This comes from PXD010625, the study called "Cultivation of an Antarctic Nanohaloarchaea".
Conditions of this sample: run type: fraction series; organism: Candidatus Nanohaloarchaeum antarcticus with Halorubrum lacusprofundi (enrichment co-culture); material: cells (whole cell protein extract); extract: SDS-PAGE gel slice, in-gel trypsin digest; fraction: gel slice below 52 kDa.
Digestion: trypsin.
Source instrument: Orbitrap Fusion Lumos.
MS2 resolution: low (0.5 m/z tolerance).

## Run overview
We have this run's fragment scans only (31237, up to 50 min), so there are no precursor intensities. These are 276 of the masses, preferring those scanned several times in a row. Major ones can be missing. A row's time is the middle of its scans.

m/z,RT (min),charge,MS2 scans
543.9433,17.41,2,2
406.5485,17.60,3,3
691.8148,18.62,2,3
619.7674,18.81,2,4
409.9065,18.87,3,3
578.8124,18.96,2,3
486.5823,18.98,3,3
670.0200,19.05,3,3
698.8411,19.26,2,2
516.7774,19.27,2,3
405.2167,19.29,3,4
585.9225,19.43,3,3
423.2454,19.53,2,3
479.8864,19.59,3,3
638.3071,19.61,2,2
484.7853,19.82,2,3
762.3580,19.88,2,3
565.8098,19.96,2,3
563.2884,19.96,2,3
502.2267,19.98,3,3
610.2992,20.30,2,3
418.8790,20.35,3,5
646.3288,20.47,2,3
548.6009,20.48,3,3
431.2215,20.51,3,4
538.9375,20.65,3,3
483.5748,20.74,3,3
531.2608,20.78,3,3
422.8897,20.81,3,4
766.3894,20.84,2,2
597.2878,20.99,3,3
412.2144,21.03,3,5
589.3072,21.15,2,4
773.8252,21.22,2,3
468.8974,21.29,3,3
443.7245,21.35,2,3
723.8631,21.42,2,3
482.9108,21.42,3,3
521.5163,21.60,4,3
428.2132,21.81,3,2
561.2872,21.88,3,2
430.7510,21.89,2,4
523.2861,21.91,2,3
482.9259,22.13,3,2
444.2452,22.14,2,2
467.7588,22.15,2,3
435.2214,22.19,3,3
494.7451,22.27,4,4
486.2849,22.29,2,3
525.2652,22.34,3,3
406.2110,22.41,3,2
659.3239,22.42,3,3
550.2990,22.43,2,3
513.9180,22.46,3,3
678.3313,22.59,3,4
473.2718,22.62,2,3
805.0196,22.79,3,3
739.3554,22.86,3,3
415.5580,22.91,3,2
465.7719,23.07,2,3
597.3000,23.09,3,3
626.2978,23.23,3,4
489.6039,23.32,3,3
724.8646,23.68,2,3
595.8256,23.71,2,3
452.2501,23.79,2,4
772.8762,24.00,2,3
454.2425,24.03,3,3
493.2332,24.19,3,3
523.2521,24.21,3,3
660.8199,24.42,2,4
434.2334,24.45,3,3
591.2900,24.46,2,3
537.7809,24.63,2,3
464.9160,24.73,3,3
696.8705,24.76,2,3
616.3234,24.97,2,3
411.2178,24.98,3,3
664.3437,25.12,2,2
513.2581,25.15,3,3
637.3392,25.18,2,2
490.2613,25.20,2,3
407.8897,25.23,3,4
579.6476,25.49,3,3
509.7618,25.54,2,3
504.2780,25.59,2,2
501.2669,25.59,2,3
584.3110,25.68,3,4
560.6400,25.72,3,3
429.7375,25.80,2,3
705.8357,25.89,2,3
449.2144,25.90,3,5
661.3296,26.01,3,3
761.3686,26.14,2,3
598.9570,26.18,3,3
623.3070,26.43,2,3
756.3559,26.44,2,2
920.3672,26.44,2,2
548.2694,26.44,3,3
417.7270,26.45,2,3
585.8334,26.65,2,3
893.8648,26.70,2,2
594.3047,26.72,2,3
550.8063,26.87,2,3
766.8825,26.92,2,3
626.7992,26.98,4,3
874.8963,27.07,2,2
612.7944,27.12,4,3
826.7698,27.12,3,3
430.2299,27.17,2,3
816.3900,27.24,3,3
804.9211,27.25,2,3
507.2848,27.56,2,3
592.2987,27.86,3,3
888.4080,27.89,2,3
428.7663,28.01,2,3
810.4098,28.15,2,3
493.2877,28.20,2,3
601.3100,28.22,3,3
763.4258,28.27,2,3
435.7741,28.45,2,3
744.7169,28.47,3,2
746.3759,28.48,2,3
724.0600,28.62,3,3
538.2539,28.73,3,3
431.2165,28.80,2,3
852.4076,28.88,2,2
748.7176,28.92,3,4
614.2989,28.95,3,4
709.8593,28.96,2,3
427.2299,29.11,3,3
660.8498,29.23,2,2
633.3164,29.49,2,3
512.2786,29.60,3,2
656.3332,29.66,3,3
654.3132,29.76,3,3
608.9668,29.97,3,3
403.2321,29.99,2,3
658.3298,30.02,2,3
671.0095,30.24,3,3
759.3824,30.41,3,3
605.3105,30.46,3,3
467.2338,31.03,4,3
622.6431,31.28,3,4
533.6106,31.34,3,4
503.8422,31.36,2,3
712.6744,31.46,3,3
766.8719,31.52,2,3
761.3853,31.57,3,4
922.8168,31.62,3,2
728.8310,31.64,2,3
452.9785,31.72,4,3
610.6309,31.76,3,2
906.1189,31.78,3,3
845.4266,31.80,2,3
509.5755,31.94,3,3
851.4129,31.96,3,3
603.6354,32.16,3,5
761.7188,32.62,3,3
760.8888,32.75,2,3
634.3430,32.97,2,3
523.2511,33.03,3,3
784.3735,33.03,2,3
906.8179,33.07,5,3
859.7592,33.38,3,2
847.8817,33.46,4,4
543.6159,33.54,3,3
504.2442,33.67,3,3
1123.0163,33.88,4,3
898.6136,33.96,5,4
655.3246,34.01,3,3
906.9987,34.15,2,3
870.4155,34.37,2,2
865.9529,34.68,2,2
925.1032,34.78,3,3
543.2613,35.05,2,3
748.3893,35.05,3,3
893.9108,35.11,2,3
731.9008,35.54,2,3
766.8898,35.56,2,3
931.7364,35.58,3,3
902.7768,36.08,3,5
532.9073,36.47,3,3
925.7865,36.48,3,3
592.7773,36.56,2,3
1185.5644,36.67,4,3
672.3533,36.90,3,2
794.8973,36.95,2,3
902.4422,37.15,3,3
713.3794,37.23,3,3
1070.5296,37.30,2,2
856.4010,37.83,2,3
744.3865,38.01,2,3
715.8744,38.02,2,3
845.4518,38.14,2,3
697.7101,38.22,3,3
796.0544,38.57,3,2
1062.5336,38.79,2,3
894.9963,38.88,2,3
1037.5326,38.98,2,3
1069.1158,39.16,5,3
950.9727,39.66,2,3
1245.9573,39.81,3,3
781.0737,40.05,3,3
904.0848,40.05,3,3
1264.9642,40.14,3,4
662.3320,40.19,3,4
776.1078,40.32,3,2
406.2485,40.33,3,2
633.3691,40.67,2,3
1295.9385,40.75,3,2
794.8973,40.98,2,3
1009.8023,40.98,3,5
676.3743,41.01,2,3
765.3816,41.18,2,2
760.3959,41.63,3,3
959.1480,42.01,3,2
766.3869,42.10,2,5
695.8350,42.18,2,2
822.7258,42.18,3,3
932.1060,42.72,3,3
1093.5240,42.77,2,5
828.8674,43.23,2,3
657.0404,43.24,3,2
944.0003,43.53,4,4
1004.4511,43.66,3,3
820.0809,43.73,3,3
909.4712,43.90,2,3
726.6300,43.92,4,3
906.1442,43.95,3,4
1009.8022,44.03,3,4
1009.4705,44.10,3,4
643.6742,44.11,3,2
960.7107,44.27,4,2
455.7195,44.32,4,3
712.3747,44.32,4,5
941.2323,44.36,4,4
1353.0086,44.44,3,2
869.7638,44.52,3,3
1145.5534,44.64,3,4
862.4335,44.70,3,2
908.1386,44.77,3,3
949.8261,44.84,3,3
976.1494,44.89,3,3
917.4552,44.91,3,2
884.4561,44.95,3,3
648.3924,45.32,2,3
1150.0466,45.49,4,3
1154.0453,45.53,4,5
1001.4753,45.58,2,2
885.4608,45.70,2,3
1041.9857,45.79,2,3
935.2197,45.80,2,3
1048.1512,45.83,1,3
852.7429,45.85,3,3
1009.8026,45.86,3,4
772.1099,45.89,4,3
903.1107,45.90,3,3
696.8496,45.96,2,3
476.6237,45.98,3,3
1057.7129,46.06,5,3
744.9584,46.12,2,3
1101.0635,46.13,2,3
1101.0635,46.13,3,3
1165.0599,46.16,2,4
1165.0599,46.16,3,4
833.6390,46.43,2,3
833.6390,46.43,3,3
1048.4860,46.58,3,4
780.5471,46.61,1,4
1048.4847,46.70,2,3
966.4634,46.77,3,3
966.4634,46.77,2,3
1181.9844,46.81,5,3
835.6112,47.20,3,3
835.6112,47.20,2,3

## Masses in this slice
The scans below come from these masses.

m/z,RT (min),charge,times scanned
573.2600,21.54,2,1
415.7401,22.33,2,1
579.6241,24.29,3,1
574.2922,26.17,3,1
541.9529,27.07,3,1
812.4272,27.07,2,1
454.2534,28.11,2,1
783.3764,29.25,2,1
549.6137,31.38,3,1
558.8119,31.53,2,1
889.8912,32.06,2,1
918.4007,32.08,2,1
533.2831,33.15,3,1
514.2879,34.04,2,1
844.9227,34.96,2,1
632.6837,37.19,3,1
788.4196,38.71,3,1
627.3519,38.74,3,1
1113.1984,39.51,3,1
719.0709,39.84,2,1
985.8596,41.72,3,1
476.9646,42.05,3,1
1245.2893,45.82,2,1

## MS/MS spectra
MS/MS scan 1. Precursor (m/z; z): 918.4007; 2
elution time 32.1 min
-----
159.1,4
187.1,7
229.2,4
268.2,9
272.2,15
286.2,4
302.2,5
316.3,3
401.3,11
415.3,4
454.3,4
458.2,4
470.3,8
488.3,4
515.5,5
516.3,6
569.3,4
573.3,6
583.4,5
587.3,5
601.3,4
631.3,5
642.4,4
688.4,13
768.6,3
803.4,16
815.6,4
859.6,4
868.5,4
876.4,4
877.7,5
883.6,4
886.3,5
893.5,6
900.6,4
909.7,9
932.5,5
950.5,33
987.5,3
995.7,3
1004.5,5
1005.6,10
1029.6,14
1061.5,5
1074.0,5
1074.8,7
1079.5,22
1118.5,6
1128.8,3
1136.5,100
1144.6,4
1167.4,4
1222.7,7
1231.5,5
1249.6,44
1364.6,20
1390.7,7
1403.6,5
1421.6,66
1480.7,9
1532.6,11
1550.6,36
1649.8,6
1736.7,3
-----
Candidates:
  VSVEGDLGEFDDD(cam)EPR: 25%
  VSVEGDLGEFDD(cam)DEPR: 20%
  VSVEGDLGEFDDDE(cam)PR: 15%
  VSVEGDLGEFD(cam)DDEPR: 15%
Interpreted peaks under the best match:
| m/z | ion |
|---|---|
| 272.2 | y2 +PR |
| 401.3 | y3 +E |
| 573.3 | y4 +D(cam) |
| 688.4 | y5 +D |
| 803.4 | y6 +D |
| 950.5 | y7 +F |
| 1079.5 | y8 +E |
| 1136.5 | y9 +G |
| 1249.6 | y10 +L |
| 1364.6 | y11 +D |
| 1421.6 | y12 +G |
| 1550.6 | y13 +E |
| 1649.8 | y14 +V |
| 1736.7 | y15 +S |
| 187.1 | b2 +VS |
| 286.2 | b3 +V |
| 415.3 | b4 +E |
| 587.3 | b6 +GD |
| 932.5 | y7-H2O |
| 1061.5 | y8-H2O |
| 1118.5 | y9-H2O |
| 1231.5 | y10-H2O |
| 1403.6 | y12-H2O |
| 1532.6 | y13-H2O |
| 268.2 | b3-H2O |
| 454.3 | b5-H2O |
| 569.3 | b6-H2O |
| 868.5 | b9-H2O |
| 159.1 | a2 |
| 1005.6 | a10 |
| 909.7 | prec-H2O^2 |

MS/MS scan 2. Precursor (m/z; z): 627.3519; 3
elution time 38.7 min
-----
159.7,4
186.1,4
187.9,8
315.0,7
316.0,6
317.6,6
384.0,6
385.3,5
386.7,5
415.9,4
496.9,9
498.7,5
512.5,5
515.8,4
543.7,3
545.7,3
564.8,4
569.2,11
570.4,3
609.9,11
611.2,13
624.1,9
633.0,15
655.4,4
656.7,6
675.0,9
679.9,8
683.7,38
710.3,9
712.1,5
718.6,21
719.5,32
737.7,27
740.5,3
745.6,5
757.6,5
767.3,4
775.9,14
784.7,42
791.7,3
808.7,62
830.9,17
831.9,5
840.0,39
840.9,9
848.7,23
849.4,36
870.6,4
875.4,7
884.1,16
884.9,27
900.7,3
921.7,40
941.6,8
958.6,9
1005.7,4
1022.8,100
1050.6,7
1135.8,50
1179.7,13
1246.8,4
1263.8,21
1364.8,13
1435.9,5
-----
Candidates:
  LAEMATQITLAQLLAHR: 99%
Interpreted peaks:
| m/z | ion |
|---|---|
| 737.7 | y6 |
| 808.7 | y7 +A |
| 921.7 | y8 +L |
| 1022.8 | y9 +T |
| 1135.8 | y10 +I |
| 1263.8 | y11 +Q |
| 1364.8 | y12 +T |
| 1435.9 | y13 +A |
| 718.6 | y13^2 |
| 848.7 | y15^2 +EM |
| 884.1 | y16^2 +A |
| 745.6 | b7 |
| 719.5 | y6-H2O |
| 1005.7 | y9-NH3 |
| 941.6 | b9-H2O |
| 740.5 | b14-H2O^2 |

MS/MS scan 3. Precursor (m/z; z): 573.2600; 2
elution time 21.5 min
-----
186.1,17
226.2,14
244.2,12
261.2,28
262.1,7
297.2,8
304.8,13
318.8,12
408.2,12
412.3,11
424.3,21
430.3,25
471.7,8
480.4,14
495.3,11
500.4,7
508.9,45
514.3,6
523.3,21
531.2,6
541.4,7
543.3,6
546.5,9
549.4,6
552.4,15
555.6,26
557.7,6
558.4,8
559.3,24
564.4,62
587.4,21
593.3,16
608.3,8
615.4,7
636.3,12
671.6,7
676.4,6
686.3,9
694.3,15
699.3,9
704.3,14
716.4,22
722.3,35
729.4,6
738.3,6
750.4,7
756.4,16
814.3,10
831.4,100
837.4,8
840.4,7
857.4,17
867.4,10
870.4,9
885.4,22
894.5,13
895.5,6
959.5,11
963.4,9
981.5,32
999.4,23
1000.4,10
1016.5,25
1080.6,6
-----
Candidates:
  (ac)-SGKDEYYNK: 99%
Interpreted peaks:
| m/z | ion |
|---|---|
| 261.2 | y2 +NK |
| 424.3 | y3 +Y |
| 587.4 | y4 +Y |
| 716.4 | y5 +E |
| 831.4 | y6 +D |
| 959.5 | y7 +K |
| 480.4 | y7^2 |
| 1016.5 | y8 +G |
| 508.9 | y8^2 |
| 430.3 | b4 |
| 559.3 | b5 +E |
| 722.3 | b6 +Y |
| 885.4 | b7 +Y |
| 999.4 | b8 +N |
| 244.2 | y2-NH3 |
| 699.3 | y5-NH3 |
| 814.3 | y6-NH3 |
| 297.2 | b3-H2O |
| 412.3 | b4-H2O |
| 704.3 | b6-H2O |
| 867.4 | b7-H2O |
| 981.5 | b8-H2O |
| 531.2 | a5 |
| 694.3 | a6 |
| 857.4 | a7 |
| 564.4 | prec-H2O^2 |
| 1000.4 | b8 isotope |

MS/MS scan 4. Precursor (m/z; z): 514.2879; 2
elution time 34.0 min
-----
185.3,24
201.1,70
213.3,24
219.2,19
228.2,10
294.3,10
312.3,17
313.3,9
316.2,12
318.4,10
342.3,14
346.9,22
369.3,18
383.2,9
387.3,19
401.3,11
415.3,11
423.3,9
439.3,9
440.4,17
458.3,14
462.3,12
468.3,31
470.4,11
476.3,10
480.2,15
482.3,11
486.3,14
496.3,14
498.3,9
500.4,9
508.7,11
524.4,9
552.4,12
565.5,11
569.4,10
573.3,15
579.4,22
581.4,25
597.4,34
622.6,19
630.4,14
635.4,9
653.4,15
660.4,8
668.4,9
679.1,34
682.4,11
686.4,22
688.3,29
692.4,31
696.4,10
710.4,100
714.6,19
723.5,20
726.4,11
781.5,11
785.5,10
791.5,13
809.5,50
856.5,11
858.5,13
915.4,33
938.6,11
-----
Candidates:
  LVEPLTGVEA: 98%
Interpreted peaks:
| m/z | ion |
|---|---|
| 219.2 | y2 +EA |
| 476.3 | y5 +TGV |
| 686.4 | y7 +PL |
| 213.3 | b2 +LV |
| 342.3 | b3 +E |
| 439.3 | b4 +P |
| 552.4 | b5 +L |
| 653.4 | b6 +T |
| 710.4 | b7 +G |
| 809.5 | b8 +V |
| 938.6 | b9 +E |
| 201.1 | y2-H2O |
| 668.4 | y7-H2O |
| 635.4 | b6-H2O |
| 692.4 | b7-H2O |
| 791.5 | b8-H2O |
| 185.3 | a2 |

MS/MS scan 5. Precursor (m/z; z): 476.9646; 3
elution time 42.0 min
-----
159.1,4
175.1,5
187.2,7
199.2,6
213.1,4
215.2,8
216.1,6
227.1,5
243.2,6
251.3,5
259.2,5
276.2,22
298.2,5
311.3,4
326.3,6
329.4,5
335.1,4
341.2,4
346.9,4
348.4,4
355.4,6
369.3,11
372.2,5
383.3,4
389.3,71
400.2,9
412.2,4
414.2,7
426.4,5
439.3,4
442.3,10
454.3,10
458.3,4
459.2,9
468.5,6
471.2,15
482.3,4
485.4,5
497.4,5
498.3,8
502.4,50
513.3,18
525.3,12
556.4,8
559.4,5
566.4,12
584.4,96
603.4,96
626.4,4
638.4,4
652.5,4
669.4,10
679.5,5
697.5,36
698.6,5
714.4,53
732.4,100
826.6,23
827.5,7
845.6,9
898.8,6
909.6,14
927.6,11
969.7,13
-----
Candidates:
  SKLLAAIETLLTR: 99%
Interpreted peaks:
| m/z | ion |
|---|---|
| 175.1 | y1 +R |
| 276.2 | y2 +T |
| 389.3 | y3 +L |
| 502.4 | y4 +L |
| 603.4 | y5 +T |
| 732.4 | y6 +E |
| 845.6 | y7 +I |
| 459.2 | y8^2 +A |
| 329.4 | b3 +SKL |
| 442.3 | b4 +L |
| 513.3 | b5 +A |
| 584.4 | b6 +A |
| 697.5 | b7 +I |
| 826.6 | b8 +E |
| 927.6 | b9 +T |
| 259.2 | y2-NH3 |
| 372.2 | y3-NH3 |
| 969.7 | y9-H2O |
| 199.2 | b2-NH3 |
| 311.3 | b3-H2O |
| 566.4 | b6-H2O |
| 679.5 | b7-H2O |
| 909.6 | b9-H2O |
| 471.2 | prec-H2O^3 |
| 698.6 | b7 isotope |

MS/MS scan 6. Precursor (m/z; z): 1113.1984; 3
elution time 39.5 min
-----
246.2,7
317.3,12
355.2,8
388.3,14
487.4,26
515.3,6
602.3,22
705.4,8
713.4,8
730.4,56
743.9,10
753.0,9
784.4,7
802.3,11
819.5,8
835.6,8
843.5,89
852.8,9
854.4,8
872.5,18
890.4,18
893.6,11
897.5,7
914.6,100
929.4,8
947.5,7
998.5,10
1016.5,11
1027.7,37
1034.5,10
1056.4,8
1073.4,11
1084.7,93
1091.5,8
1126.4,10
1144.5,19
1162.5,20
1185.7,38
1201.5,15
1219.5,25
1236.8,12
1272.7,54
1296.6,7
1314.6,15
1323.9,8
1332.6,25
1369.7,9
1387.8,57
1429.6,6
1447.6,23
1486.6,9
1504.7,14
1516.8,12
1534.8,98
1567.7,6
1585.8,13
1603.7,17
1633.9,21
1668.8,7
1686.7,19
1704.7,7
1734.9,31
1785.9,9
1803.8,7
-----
Candidates:
  TGTGSEGDNAGSGAGIDGVTVFDSTGLAIQDVAAAR: 99%
Interpreted peaks:
| m/z | ion |
|---|---|
| 246.2 | y2 +AR |
| 317.3 | y3 +A |
| 388.3 | y4 +A |
| 487.4 | y5 +V |
| 602.3 | y6 +D |
| 730.4 | y7 +Q |
| 843.5 | y8 +I |
| 914.6 | y9 +A |
| 1027.7 | y10 +L |
| 1084.7 | y11 +G |
| 1185.7 | y12 +T |
| 1272.7 | y13 +S |
| 1387.8 | y14 +D |
| 1534.8 | y15 +F |
| 1633.9 | y16 +V |
| 1734.9 | y17 +T |
| 705.4 | b8 |
| 819.5 | b9 +N |
| 890.4 | b10 +A |
| 947.5 | b11 +G |
| 1034.5 | b12 +S |
| 1091.5 | b13 +G |
| 1162.5 | b14 +A |
| 1219.5 | b15 +G |
| 1332.6 | b16 +I |
| 1447.6 | b17 +D |
| 1504.7 | b18 +G |
| 753.0 | b18^2 |
| 1603.7 | b19 +V |
| 1704.7 | b20 +T |
| 852.8 | b20^2 |
| 1803.8 | b21 +V |
| 713.4 | y7-NH3 |
| 897.5 | y9-NH3 |
| 1369.7 | y14-H2O |
| 1516.8 | y15-H2O |
| 515.3 | b6-H2O |
| 872.5 | b10-H2O |
| 929.4 | b11-H2O |
| 1016.5 | b12-H2O |
| 1073.4 | b13-H2O |
| 1144.5 | b14-H2O |
| 1201.5 | b15-H2O |
| 1314.6 | b16-H2O |
| 1429.6 | b17-H2O |
| 1486.6 | b18-H2O |
| 743.9 | b18-H2O^2 |
| 1585.8 | b19-H2O |
| 1785.9 | b21-H2O |
| 893.6 | b21-H2O^2 |
| 802.3 | b9-NH3 or b19^2 |

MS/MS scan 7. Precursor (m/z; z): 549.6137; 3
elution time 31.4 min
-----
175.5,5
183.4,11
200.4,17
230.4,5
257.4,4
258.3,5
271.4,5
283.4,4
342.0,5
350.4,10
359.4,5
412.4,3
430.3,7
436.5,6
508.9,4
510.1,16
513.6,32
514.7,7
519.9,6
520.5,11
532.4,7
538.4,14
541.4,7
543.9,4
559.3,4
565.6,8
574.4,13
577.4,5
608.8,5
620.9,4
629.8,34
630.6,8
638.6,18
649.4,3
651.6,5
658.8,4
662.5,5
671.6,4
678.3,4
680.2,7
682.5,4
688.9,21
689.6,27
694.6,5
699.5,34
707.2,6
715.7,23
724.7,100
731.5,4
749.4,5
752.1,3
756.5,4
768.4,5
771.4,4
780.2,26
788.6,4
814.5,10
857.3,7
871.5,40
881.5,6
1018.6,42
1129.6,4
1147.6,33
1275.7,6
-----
Candidates:
  AQATQEFGDWPLKR: 99%
Interpreted peaks:
| m/z | ion |
|---|---|
| 513.6 | y4 |
| 257.4 | y4^2 |
| 699.5 | y5 +W |
| 350.4 | y5^2 |
| 814.5 | y6 +D |
| 871.5 | y7 +G |
| 436.5 | y7^2 |
| 1018.6 | y8 +F |
| 510.1 | y8^2 |
| 1147.6 | y9 +E |
| 574.4 | y9^2 |
| 1275.7 | y10 +Q |
| 638.6 | y10^2 |
| 688.9 | y11^2 +T |
| 724.7 | y12^2 +A |
| 788.6 | y13^2 +Q |
| 682.5 | y5-NH3 |
| 1129.6 | y9-H2O |
| 715.7 | y12-H2O^2 |
| 780.2 | y13-NH3^2 |
| 514.7 | y4 isotope |

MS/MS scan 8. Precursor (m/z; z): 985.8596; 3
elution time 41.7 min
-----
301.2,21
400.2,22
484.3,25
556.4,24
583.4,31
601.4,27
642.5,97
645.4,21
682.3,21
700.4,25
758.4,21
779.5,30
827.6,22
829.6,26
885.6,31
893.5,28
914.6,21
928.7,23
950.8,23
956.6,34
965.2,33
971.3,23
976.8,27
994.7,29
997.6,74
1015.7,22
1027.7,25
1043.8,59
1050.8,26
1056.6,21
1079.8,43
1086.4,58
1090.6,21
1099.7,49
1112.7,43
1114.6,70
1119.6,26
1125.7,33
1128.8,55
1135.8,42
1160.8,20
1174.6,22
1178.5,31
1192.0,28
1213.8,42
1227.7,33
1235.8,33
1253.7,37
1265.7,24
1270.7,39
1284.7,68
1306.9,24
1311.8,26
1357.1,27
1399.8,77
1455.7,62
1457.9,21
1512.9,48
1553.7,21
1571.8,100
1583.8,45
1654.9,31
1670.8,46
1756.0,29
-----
Candidates:
  TDVTLAVVAGTTATAAIDGISAAGADPELRK: 99%
Interpreted peaks:
| m/z | ion |
|---|---|
| 642.5 | y5 |
| 885.6 | y8 +GAD |
| 956.6 | y9 +A |
| 1027.7 | y10 +A |
| 1114.6 | y11 +S |
| 1227.7 | y12 +I |
| 1284.7 | y13 +G |
| 1399.8 | y14 +D |
| 1512.9 | y15 +I |
| 1583.8 | y16 +A |
| 1654.9 | y17 +A |
| 1756.0 | y18 +T |
| 1043.8 | y22^2 |
| 1128.8 | y24^2 +VA |
| 1178.5 | y25^2 +V |
| 1213.8 | y26^2 +A |
| 601.4 | b6 |
| 301.2 | b6^2 |
| 700.4 | b7 +V |
| 965.2 | b21^2 |
| 1119.6 | y24-H2O^2 |
| 1311.8 | y28-H2O^2 |
| 583.4 | b6-H2O |
| 682.3 | b7-H2O |
| 827.6 | b18-H2O^2 |
| 400.2 | b8^2 or b4-NH3 |

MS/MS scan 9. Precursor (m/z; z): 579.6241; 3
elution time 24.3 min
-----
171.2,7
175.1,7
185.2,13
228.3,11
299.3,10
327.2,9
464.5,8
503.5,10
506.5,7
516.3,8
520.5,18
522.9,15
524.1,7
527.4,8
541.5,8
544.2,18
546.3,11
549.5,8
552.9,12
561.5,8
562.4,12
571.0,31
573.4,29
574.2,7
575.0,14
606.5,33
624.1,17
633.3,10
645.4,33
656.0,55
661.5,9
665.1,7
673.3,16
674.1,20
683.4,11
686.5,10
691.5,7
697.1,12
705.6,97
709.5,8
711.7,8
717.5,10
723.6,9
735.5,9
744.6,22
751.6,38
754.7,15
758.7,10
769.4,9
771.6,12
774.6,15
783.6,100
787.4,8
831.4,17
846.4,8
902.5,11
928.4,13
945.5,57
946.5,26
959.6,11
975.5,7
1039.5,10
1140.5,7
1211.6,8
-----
Candidates:
  GIGVVVATHDM(ox)HQAER selected as M+1: 98%
Interpreted peaks:
| m/z | ion |
|---|---|
| 175.1 | y1 +R |
| 787.4 | y6 |
| 902.5 | y7 +D |
| 1039.5 | y8 +H |
| 520.5 | y8^2 |
| 1140.5 | y9 +T |
| 571.0 | y9^2 |
| 1211.6 | y10 +A |
| 606.5 | y10^2 |
| 656.0 | y11^2 +V |
| 705.6 | y12^2 +V |
| 754.7 | y13^2 +V |
| 783.6 | y14^2 +G |
| 522.9 | y14^3 |
| 171.2 | b2 +GI |
| 228.3 | b3 +G |
| 327.2 | b4 +V |
| 769.4 | y6-H2O |
| 503.5 | y4 or y13^3 |
| 573.4 | prec-H2O^3 |

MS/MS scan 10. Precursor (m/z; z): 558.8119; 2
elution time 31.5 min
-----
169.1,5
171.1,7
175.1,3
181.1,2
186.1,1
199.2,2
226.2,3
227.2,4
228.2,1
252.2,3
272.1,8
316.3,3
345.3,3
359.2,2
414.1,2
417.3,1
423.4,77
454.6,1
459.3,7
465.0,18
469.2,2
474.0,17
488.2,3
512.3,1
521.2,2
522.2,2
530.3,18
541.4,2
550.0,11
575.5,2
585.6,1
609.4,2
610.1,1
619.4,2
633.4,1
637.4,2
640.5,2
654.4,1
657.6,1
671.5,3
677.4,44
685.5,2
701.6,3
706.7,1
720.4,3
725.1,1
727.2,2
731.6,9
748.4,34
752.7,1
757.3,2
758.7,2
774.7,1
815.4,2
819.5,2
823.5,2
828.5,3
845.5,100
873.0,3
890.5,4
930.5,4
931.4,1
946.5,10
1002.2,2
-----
Candidates:
  GLTPAFANGIR: 99%
Interpreted peaks:
| m/z | ion |
|---|---|
| 175.1 | y1 +R |
| 345.3 | y3 +GI |
| 459.3 | y4 +N |
| 530.3 | y5 +A |
| 677.4 | y6 +F |
| 748.4 | y7 +A |
| 845.5 | y8 +P |
| 423.4 | y8^2 |
| 946.5 | y9 +T |
| 474.0 | y9^2 |
| 171.1 | b2 +GL |
| 272.1 | b3 +T |
| 828.5 | y8-NH3 |
| 465.0 | y9-H2O^2 |
| 550.0 | prec-H2O^2 |

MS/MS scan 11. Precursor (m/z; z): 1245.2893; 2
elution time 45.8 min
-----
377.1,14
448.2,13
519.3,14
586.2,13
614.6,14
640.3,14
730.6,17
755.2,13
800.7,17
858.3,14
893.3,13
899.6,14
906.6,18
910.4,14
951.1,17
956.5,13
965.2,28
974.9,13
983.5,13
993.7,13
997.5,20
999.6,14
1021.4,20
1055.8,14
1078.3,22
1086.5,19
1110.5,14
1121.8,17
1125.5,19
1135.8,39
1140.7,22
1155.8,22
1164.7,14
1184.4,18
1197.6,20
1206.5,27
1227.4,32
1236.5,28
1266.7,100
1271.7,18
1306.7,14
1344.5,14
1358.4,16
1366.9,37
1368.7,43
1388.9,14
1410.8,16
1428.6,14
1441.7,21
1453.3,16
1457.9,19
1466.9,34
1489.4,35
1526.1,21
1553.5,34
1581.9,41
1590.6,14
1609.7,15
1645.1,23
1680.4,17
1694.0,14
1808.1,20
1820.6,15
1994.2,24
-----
Candidates: none found

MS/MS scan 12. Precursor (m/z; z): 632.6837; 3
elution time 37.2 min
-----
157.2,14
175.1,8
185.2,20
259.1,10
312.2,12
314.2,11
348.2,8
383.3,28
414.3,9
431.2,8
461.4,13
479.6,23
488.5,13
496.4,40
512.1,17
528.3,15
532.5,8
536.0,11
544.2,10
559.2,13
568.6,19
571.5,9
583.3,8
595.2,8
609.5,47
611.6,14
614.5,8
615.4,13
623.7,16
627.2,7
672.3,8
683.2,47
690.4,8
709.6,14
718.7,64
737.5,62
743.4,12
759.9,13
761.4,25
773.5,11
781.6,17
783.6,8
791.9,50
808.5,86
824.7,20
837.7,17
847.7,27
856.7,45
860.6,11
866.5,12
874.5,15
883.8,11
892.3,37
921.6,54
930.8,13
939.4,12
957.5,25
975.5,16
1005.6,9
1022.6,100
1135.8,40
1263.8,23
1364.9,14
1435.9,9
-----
Against scan 2, the neutral mass is about 16.00 Da heavier. Shared peaks include that scan's y7, y8, y9, y10, y11, y12, y13 and y13^2. Moved by the same mass, divided by the ion's charge: scan 2's b7 to 761.4, y15^2 to 856.7, y16^2 to 892.3.
Candidates:
  LAEM(ox)ATQITLAQLLAHR: 99%
Interpreted peaks:
| m/z | ion |
|---|---|
| 175.1 | y1 +R |
| 312.2 | y2 +H |
| 383.3 | y3 +A |
| 496.4 | y4 +L |
| 609.5 | y5 +L |
| 737.5 | y6 +Q |
| 808.5 | y7 +A |
| 921.6 | y8 +L |
| 1022.6 | y9 +T |
| 512.1 | y9^2 |
| 1135.8 | y10 +I |
| 568.6 | y10^2 |
| 1263.8 | y11 +Q |
| 1364.9 | y12 +T |
| 683.2 | y12^2 |
| 1435.9 | y13 +A |
| 718.7 | y13^2 |
| 791.9 | y14^2 +M(ox) |
| 856.7 | y15^2 +E |
| 892.3 | y16^2 +A |
| 595.2 | y16^3 |
| 185.2 | b2 +LA |
| 314.2 | b3 +E |
| 761.4 | b7 |
| 874.5 | b8 +I |
| 975.5 | b9 +T |
| 488.5 | b9^2 |
| 1005.6 | y9-NH3 |
| 709.6 | y13-H2O^2 |
| 847.7 | y15-H2O^2 |
| 615.4 | b6-H2O |
| 743.4 | b7-H2O |
| 957.5 | b9-H2O |
| 536.0 | b10-H2O^2 |
| 157.2 | a2 or y1-H2O |
| 461.4 | y8^2 or b4 |
| 479.6 | y13^3 or b9-H2O^2 |
| 571.5 | b11-H2O^2 or y15^3 |

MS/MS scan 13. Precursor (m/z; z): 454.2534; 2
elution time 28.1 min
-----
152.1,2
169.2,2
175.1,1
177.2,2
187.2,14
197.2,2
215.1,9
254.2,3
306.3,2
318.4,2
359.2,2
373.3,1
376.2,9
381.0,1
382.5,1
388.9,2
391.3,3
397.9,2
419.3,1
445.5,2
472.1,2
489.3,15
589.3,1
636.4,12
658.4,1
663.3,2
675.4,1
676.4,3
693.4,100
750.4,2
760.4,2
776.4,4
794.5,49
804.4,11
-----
Candidates:
  LTGFINSR: 99%
Interpreted peaks:
| m/z | ion |
|---|---|
| 175.1 | y1 +R |
| 376.2 | y3 +NS |
| 489.3 | y4 +I |
| 636.4 | y5 +F |
| 693.4 | y6 +G |
| 794.5 | y7 +T |
| 397.9 | y7^2 |
| 215.1 | b2 +LT |
| 419.3 | b4 +GF |
| 359.2 | y3-NH3 |
| 676.4 | y6-NH3 |
| 776.4 | y7-H2O |
| 254.2 | b3-H2O |
| 187.2 | a2 |
| 391.3 | a4 |

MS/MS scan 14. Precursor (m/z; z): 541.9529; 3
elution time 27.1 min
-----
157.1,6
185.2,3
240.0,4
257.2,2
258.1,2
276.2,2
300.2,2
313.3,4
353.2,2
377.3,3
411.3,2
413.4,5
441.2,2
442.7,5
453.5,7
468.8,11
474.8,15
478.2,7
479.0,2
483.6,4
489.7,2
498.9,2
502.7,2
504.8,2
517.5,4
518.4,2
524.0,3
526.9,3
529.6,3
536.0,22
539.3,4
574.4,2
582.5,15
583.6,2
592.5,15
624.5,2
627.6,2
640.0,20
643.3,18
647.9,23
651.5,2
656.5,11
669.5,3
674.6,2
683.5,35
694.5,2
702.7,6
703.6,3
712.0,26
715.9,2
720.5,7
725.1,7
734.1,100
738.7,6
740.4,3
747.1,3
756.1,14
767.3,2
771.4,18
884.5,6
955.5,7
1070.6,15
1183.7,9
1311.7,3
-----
Candidates:
  LAQQLDALQTEHTR: 99%
Interpreted peaks:
| m/z | ion |
|---|---|
| 276.2 | y2 +TR |
| 643.3 | y5 +TEH |
| 771.4 | y6 +Q |
| 884.5 | y7 +L |
| 955.5 | y8 +A |
| 478.2 | y8^2 |
| 1070.6 | y9 +D |
| 1183.7 | y10 +L |
| 592.5 | y10^2 |
| 1311.7 | y11 +Q |
| 656.5 | y11^2 |
| 720.5 | y12^2 +Q |
| 756.1 | y13^2 +A |
| 185.2 | b2 +LA |
| 313.3 | b3 +Q |
| 441.2 | b4 +Q |
| 669.5 | b6 +LD |
| 740.4 | b7 +A |
| 526.9 | y9-H2O^2 |
| 474.8 | y12-H2O^3 |
| 747.1 | y13-H2O^2 |
| 651.5 | b6-H2O |

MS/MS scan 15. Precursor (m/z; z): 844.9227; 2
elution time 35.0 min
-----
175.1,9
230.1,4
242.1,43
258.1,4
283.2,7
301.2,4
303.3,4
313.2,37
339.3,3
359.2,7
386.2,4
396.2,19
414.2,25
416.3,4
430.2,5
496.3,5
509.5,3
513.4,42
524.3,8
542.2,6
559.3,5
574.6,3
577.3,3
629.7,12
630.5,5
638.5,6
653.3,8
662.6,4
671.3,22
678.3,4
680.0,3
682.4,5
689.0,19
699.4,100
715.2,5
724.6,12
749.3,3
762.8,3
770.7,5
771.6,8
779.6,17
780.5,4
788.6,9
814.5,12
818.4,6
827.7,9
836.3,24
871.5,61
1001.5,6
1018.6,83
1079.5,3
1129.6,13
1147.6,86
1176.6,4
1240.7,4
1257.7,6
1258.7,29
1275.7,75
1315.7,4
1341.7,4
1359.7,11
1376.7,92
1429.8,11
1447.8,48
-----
Against scan 7, this peptide measures about 42.01 Da heavier. Recurring here: that scan's y7, y8, y9, y10, y10^2, y11^2, y12^2 and y13^2.
Candidates:
  (ac)-AQATQEFGDWPLKR: 99%
Interpreted peaks:
| m/z | ion |
|---|---|
| 175.1 | y1 +R |
| 303.3 | y2 +K |
| 416.3 | y3 +L |
| 513.4 | y4 +P |
| 699.4 | y5 +W |
| 814.5 | y6 +D |
| 871.5 | y7 +G |
| 1018.6 | y8 +F |
| 1147.6 | y9 +E |
| 1275.7 | y10 +Q |
| 638.5 | y10^2 |
| 1376.7 | y11 +T |
| 689.0 | y11^2 |
| 1447.8 | y12 +A |
| 724.6 | y12^2 |
| 788.6 | y13^2 +Q |
| 242.1 | b2 +(ac)-AQ |
| 313.2 | b3 +A |
| 414.2 | b4 +T |
| 542.2 | b5 +Q |
| 671.3 | b6 +E |
| 818.4 | b7 +F |
| 1176.6 | b10 +GDW |
| 496.3 | y4-NH3 |
| 682.4 | y5-NH3 |
| 1001.5 | y8-NH3 |
| 1129.6 | y9-H2O |
| 1257.7 | y10-H2O |
| 1258.7 | y10-NH3 |
| 1359.7 | y11-NH3 |
| 1429.8 | y12-H2O |
| 779.6 | y13-H2O^2 |
| 396.2 | b4-H2O |
| 524.3 | b5-H2O |
| 653.3 | b6-H2O |
| 386.2 | a4 |
| 836.3 | prec-H2O^2 |

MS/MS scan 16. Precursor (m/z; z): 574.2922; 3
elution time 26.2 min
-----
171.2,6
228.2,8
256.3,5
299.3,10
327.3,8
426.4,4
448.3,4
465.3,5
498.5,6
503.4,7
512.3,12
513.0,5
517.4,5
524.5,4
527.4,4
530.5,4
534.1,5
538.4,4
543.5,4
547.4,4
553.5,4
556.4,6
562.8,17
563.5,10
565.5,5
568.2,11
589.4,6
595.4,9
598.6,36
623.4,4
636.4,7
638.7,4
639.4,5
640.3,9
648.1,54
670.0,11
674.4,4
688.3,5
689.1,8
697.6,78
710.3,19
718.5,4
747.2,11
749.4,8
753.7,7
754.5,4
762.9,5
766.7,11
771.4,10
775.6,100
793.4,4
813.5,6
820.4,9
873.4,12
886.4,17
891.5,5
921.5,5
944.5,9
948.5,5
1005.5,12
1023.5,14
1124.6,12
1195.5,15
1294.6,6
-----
Candidates:
  GIGVVVATHDMHQAER selected as M+1: 99%
Interpreted peaks:
| m/z | ion |
|---|---|
| 640.3 | y5 |
| 771.4 | y6 +M |
| 886.4 | y7 +D |
| 1023.5 | y8 +H |
| 512.3 | y8^2 |
| 1124.6 | y9 +T |
| 562.8 | y9^2 |
| 1195.5 | y10 +A |
| 598.6 | y10^2 |
| 1294.6 | y11 +V |
| 648.1 | y11^2 |
| 697.6 | y12^2 +V |
| 747.2 | y13^2 +V |
| 775.6 | y14^2 +G |
| 171.2 | b2 +GI |
| 228.2 | b3 +G |
| 327.3 | b4 +V |
| 426.4 | b5 +V |
| 623.4 | y5-NH3 |
| 589.4 | y10-H2O^2 |
| 568.2 | prec-H2O^3 |

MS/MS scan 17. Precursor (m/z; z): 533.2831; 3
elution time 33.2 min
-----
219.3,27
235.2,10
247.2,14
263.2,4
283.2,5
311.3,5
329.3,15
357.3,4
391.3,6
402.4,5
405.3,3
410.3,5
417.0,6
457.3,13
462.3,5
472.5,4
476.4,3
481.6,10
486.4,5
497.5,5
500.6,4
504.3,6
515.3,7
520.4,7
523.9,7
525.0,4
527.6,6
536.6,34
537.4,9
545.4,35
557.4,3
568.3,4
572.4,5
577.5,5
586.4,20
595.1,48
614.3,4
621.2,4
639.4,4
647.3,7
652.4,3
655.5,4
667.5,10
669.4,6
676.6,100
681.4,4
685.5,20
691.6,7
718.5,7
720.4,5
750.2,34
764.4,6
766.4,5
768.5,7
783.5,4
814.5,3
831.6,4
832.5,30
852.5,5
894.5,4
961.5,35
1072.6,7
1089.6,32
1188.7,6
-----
Candidates:
  VFYVQEFVEKPGR: 99%
Interpreted peaks:
| m/z | ion |
|---|---|
| 329.3 | y3 +PGR |
| 457.3 | y4 +K |
| 586.4 | y5 +E |
| 685.5 | y6 +V |
| 832.5 | y7 +F |
| 417.0 | y7^2 |
| 961.5 | y8 +E |
| 481.6 | y8^2 |
| 1089.6 | y9 +Q |
| 545.4 | y9^2 |
| 1188.7 | y10 +V |
| 595.1 | y10^2 |
| 676.6 | y11^2 +Y |
| 750.2 | y12^2 +F |
| 247.2 | b2 +VF |
| 410.3 | b3 +Y |
| 766.4 | b6 +VQE |
| 311.3 | y3-H2O |
| 568.3 | y5-H2O |
| 814.5 | y7-H2O |
| 1072.6 | y9-NH3 |
| 219.3 | a2 |
| 667.5 | y6-H2O or y11-H2O^2 |

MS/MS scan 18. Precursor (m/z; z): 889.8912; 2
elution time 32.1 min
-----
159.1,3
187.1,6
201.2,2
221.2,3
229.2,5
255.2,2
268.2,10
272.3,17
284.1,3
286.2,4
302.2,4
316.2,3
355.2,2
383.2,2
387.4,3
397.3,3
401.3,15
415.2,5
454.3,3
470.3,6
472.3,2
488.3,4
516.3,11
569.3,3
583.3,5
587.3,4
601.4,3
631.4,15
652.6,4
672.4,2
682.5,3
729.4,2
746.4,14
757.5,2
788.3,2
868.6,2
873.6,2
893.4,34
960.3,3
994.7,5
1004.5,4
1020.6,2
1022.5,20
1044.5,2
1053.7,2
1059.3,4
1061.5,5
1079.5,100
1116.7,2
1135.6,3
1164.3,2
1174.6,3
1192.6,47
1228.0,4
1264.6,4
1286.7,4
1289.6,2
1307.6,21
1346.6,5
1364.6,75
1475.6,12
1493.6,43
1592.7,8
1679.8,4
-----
Candidates:
  VSVEGDLGEFDDDEPR: 99%
Interpreted peaks:
| m/z | ion |
|---|---|
| 272.3 | y2 +PR |
| 401.3 | y3 +E |
| 516.3 | y4 +D |
| 631.4 | y5 +D |
| 746.4 | y6 +D |
| 893.4 | y7 +F |
| 1022.5 | y8 +E |
| 1079.5 | y9 +G |
| 1192.6 | y10 +L |
| 1307.6 | y11 +D |
| 1364.6 | y12 +G |
| 1493.6 | y13 +E |
| 1592.7 | y14 +V |
| 1679.8 | y15 +S |
| 187.1 | b2 +VS |
| 286.2 | b3 +V |
| 415.2 | b4 +E |
| 472.3 | b5 +G |
| 587.3 | b6 +D |
| 757.5 | b8 +LG |
| 255.2 | y2-NH3 |
| 383.2 | y3-H2O |
| 1004.5 | y8-H2O |
| 1061.5 | y9-H2O |
| 1174.6 | y10-H2O |
| 1289.6 | y11-H2O |
| 1346.6 | y12-H2O |
| 1475.6 | y13-H2O |
| 268.2 | b3-H2O |
| 397.3 | b4-H2O |
| 454.3 | b5-H2O |
| 569.3 | b6-H2O |
| 682.5 | b7-H2O |
| 868.6 | b9-H2O |
| 159.1 | a2 |
| 387.4 | a4 |
| 672.4 | a7 |

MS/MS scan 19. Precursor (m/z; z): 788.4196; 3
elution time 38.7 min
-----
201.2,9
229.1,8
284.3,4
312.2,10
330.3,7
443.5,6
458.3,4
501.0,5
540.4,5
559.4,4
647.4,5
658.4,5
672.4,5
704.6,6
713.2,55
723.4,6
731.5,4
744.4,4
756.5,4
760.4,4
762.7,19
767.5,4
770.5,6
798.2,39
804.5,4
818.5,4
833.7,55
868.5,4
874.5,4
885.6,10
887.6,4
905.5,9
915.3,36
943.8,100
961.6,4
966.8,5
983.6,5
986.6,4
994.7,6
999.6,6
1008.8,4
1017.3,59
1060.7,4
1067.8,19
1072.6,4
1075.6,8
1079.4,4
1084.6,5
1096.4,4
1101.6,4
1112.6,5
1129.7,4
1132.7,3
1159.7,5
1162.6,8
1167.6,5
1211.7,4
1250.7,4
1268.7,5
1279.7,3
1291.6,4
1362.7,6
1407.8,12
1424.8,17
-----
Candidates:
  DLTFGYAAVPVVEDVNLRVER selected as M+1: 99%
Interpreted peaks:
| m/z | ion |
|---|---|
| 559.4 | y4 |
| 672.4 | y5 +L |
| 885.6 | y7 +VN |
| 501.0 | y8^2 +D |
| 1129.7 | y9 +E |
| 1424.8 | y12 +PVV |
| 713.2 | y12^2 |
| 762.7 | y13^2 +V |
| 798.2 | y14^2 +A |
| 833.7 | y15^2 +A |
| 915.3 | y16^2 +Y |
| 943.8 | y17^2 +G |
| 1017.3 | y18^2 +F |
| 1067.8 | y19^2 +T |
| 229.1 | b2 +DL |
| 330.3 | b3 +T |
| 1362.7 | b13 |
| 868.5 | y7-NH3 |
| 983.6 | y8-NH3 |
| 1112.6 | y9-NH3 |
| 1211.7 | y10-NH3 |
| 1407.8 | y12-NH3 |
| 312.2 | b3-H2O |
| 201.2 | a2 |

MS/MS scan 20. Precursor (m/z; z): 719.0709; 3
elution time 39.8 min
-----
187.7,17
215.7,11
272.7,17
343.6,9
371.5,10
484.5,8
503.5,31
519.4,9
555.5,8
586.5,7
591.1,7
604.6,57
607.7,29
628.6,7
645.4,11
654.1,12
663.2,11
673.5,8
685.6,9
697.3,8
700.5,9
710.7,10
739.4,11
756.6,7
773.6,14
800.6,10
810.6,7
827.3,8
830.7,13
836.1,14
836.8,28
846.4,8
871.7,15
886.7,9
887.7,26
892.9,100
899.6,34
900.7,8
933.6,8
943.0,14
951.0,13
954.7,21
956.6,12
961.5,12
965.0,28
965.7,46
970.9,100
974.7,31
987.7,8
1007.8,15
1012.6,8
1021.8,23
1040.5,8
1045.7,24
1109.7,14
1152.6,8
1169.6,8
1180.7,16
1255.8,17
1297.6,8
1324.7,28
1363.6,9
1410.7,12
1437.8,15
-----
Candidates:
  DVGVIC(cam)RVPLASGLLTGALSR selected as M+1: 90%
Interpreted peaks:
| m/z | ion |
|---|---|
| 503.5 | y5 |
| 604.6 | y6 +T |
| 830.7 | y8 +LL |
| 887.7 | y9 +G |
| 974.7 | y10 +S |
| 1045.7 | y11 +A |
| 1255.8 | y13 +PL |
| 836.1 | y16^2 +C(cam)RV |
| 892.9 | y17^2 +I |
| 970.9 | y19^2 +GV |
| 484.5 | b5 |
| 800.6 | b7 +C(cam)R |
| 899.6 | b8 +V |
| 1109.7 | b10 +PL |
| 555.5 | b10^2 |
| 1180.7 | b11 +A |
| 591.1 | b11^2 |
| 1324.7 | b13 +SG |
| 663.2 | b13^2 |
| 1437.8 | b14 +L |
| 586.5 | y6-H2O |
| 700.5 | y7-NH3 |
| 956.6 | y10-H2O |
| 654.1 | b13-H2O^2 |
| 710.7 | b14-H2O^2 |
| 900.7 | b8 isotope |

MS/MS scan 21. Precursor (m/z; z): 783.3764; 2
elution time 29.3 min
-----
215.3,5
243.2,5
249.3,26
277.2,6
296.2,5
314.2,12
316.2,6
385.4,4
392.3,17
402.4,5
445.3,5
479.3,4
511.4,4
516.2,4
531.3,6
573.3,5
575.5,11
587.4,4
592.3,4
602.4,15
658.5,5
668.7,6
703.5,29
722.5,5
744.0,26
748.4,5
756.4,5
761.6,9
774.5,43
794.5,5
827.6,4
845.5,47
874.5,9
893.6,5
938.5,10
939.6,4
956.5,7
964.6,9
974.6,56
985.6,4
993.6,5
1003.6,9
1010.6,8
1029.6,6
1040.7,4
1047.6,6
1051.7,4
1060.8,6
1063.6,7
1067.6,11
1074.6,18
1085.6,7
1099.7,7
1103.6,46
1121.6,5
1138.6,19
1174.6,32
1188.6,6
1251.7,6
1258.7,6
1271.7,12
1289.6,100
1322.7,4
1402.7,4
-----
Candidates:
  YIDAEEAATAENLR: 99%
Interpreted peaks:
| m/z | ion |
|---|---|
| 402.4 | y3 +NLR |
| 531.3 | y4 +E |
| 602.4 | y5 +A |
| 703.5 | y6 +T |
| 845.5 | y8 +AA |
| 974.6 | y9 +E |
| 1103.6 | y10 +E |
| 1174.6 | y11 +A |
| 1289.6 | y12 +D |
| 1402.7 | y13 +I |
| 277.2 | b2 +YI |
| 392.3 | b3 +D |
| 592.3 | b5 +AE |
| 964.6 | b9 |
| 385.4 | y3-NH3 |
| 756.4 | y7-H2O |
| 827.6 | y8-H2O |
| 956.5 | y9-H2O |
| 1085.6 | y10-H2O |
| 1271.7 | y12-H2O |
| 445.3 | b4-H2O |
| 249.3 | a2 |

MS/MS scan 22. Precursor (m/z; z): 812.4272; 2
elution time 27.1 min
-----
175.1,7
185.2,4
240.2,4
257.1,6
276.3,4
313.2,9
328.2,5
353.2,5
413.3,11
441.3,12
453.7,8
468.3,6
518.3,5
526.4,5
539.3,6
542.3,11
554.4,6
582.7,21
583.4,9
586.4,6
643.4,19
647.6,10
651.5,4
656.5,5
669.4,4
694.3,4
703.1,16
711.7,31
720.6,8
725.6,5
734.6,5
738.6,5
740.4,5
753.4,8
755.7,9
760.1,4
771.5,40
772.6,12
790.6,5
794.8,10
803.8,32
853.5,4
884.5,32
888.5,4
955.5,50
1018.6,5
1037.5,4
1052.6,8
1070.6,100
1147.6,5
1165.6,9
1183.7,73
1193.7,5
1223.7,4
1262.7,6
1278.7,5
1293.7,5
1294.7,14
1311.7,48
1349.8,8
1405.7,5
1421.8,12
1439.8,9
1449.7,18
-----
The same neutral mass as scan 14, at another charge and at about the same time. Shared peaks include scan 14's y6, y7, y8, y9, y10, y11, y11^2 and y12^2.
Candidates:
  LAQQLDALQTEHTR: 99%
Interpreted peaks:
| m/z | ion |
|---|---|
| 175.1 | y1 +R |
| 276.3 | y2 +T |
| 413.3 | y3 +H |
| 542.3 | y4 +E |
| 643.4 | y5 +T |
| 771.5 | y6 +Q |
| 884.5 | y7 +L |
| 955.5 | y8 +A |
| 1070.6 | y9 +D |
| 1183.7 | y10 +L |
| 1311.7 | y11 +Q |
| 656.5 | y11^2 |
| 1439.8 | y12 +Q |
| 720.6 | y12^2 |
| 185.2 | b2 +LA |
| 313.2 | b3 +Q |
| 441.3 | b4 +Q |
| 554.4 | b5 +L |
| 669.4 | b6 +D |
| 740.4 | b7 +A |
| 853.5 | b8 +L |
| 1449.7 | b13 |
| 753.4 | y6-H2O |
| 1052.6 | y9-H2O |
| 1165.6 | y10-H2O |
| 583.4 | y10-H2O^2 |
| 1293.7 | y11-H2O |
| 1294.7 | y11-NH3 |
| 647.6 | y11-H2O^2 |
| 651.5 | b6-H2O |
| 1193.7 | b11-H2O |
| 526.4 | a5 |
| 1421.8 | y12-H2O or a13 |
| 803.8 | prec-H2O^2 |
| 772.6 | y6 isotope |

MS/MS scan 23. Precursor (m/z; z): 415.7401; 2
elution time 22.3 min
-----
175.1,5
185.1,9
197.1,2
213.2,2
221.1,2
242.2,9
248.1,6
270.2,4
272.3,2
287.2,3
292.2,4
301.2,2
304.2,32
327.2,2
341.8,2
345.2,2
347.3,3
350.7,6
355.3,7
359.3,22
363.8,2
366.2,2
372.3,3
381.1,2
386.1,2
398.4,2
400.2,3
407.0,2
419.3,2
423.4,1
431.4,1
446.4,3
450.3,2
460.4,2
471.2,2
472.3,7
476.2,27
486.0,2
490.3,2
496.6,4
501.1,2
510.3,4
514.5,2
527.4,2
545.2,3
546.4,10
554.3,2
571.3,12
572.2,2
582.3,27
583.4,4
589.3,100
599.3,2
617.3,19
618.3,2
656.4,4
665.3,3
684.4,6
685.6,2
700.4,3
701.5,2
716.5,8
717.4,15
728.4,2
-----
Candidates:
  LKLGDER: 70%
  LKIGDER: 30%
Interpreted peaks under the best match:
| m/z | ion |
|---|---|
| 175.1 | y1 +R |
| 304.2 | y2 +E |
| 419.3 | y3 +D |
| 476.2 | y4 +G |
| 589.3 | y5 +L |
| 717.4 | y6 +K |
| 359.3 | y6^2 |
| 242.2 | b2 +LK |
| 355.3 | b3 +L |
| 527.4 | b5 +GD |
| 656.4 | b6 +E |
| 287.2 | y2-NH3 |
| 571.3 | y5-H2O |
| 700.4 | y6-NH3 |
| 510.3 | b5-NH3 |
| 572.2 | y5-H2O isotope |
| 701.5 | y6-NH3 isotope |

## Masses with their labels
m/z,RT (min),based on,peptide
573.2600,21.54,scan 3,(ac)-SGKDEYYNK
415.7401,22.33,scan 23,LKLGDER (I or L uncertain)
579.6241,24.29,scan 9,GIGVVVATHDM(ox)HQAER selected as M+1
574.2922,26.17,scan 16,GIGVVVATHDMHQAER selected as M+1
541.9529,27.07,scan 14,LAQQLDALQTEHTR
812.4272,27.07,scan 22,LAQQLDALQTEHTR
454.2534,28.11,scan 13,LTGFINSR
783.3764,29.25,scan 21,YIDAEEAATAENLR
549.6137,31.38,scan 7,AQATQEFGDWPLKR
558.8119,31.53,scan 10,GLTPAFANGIR
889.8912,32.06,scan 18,VSVEGDLGEFDDDEPR
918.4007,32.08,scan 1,VSVEGDLGEFDDD(cam)EPR (only a guess)
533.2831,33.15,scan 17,VFYVQEFVEKPGR
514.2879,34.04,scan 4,LVEPLTGVEA
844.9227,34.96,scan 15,(ac)-AQATQEFGDWPLKR
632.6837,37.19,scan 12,LAEM(ox)ATQITLAQLLAHR
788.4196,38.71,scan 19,DLTFGYAAVPVVEDVNLRVER selected as M+1
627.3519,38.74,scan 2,LAEMATQITLAQLLAHR
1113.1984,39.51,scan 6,TGTGSEGDNAGSGAGIDGVTVFDSTGLAIQDVAAAR
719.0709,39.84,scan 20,DVGVIC(cam)RVPLASGLLTGALSR selected as M+1
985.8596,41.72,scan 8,TDVTLAVVAGTTATAAIDGISAAGADPELRK
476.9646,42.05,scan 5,SKLLAAIETLLTR
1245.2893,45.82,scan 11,not assigned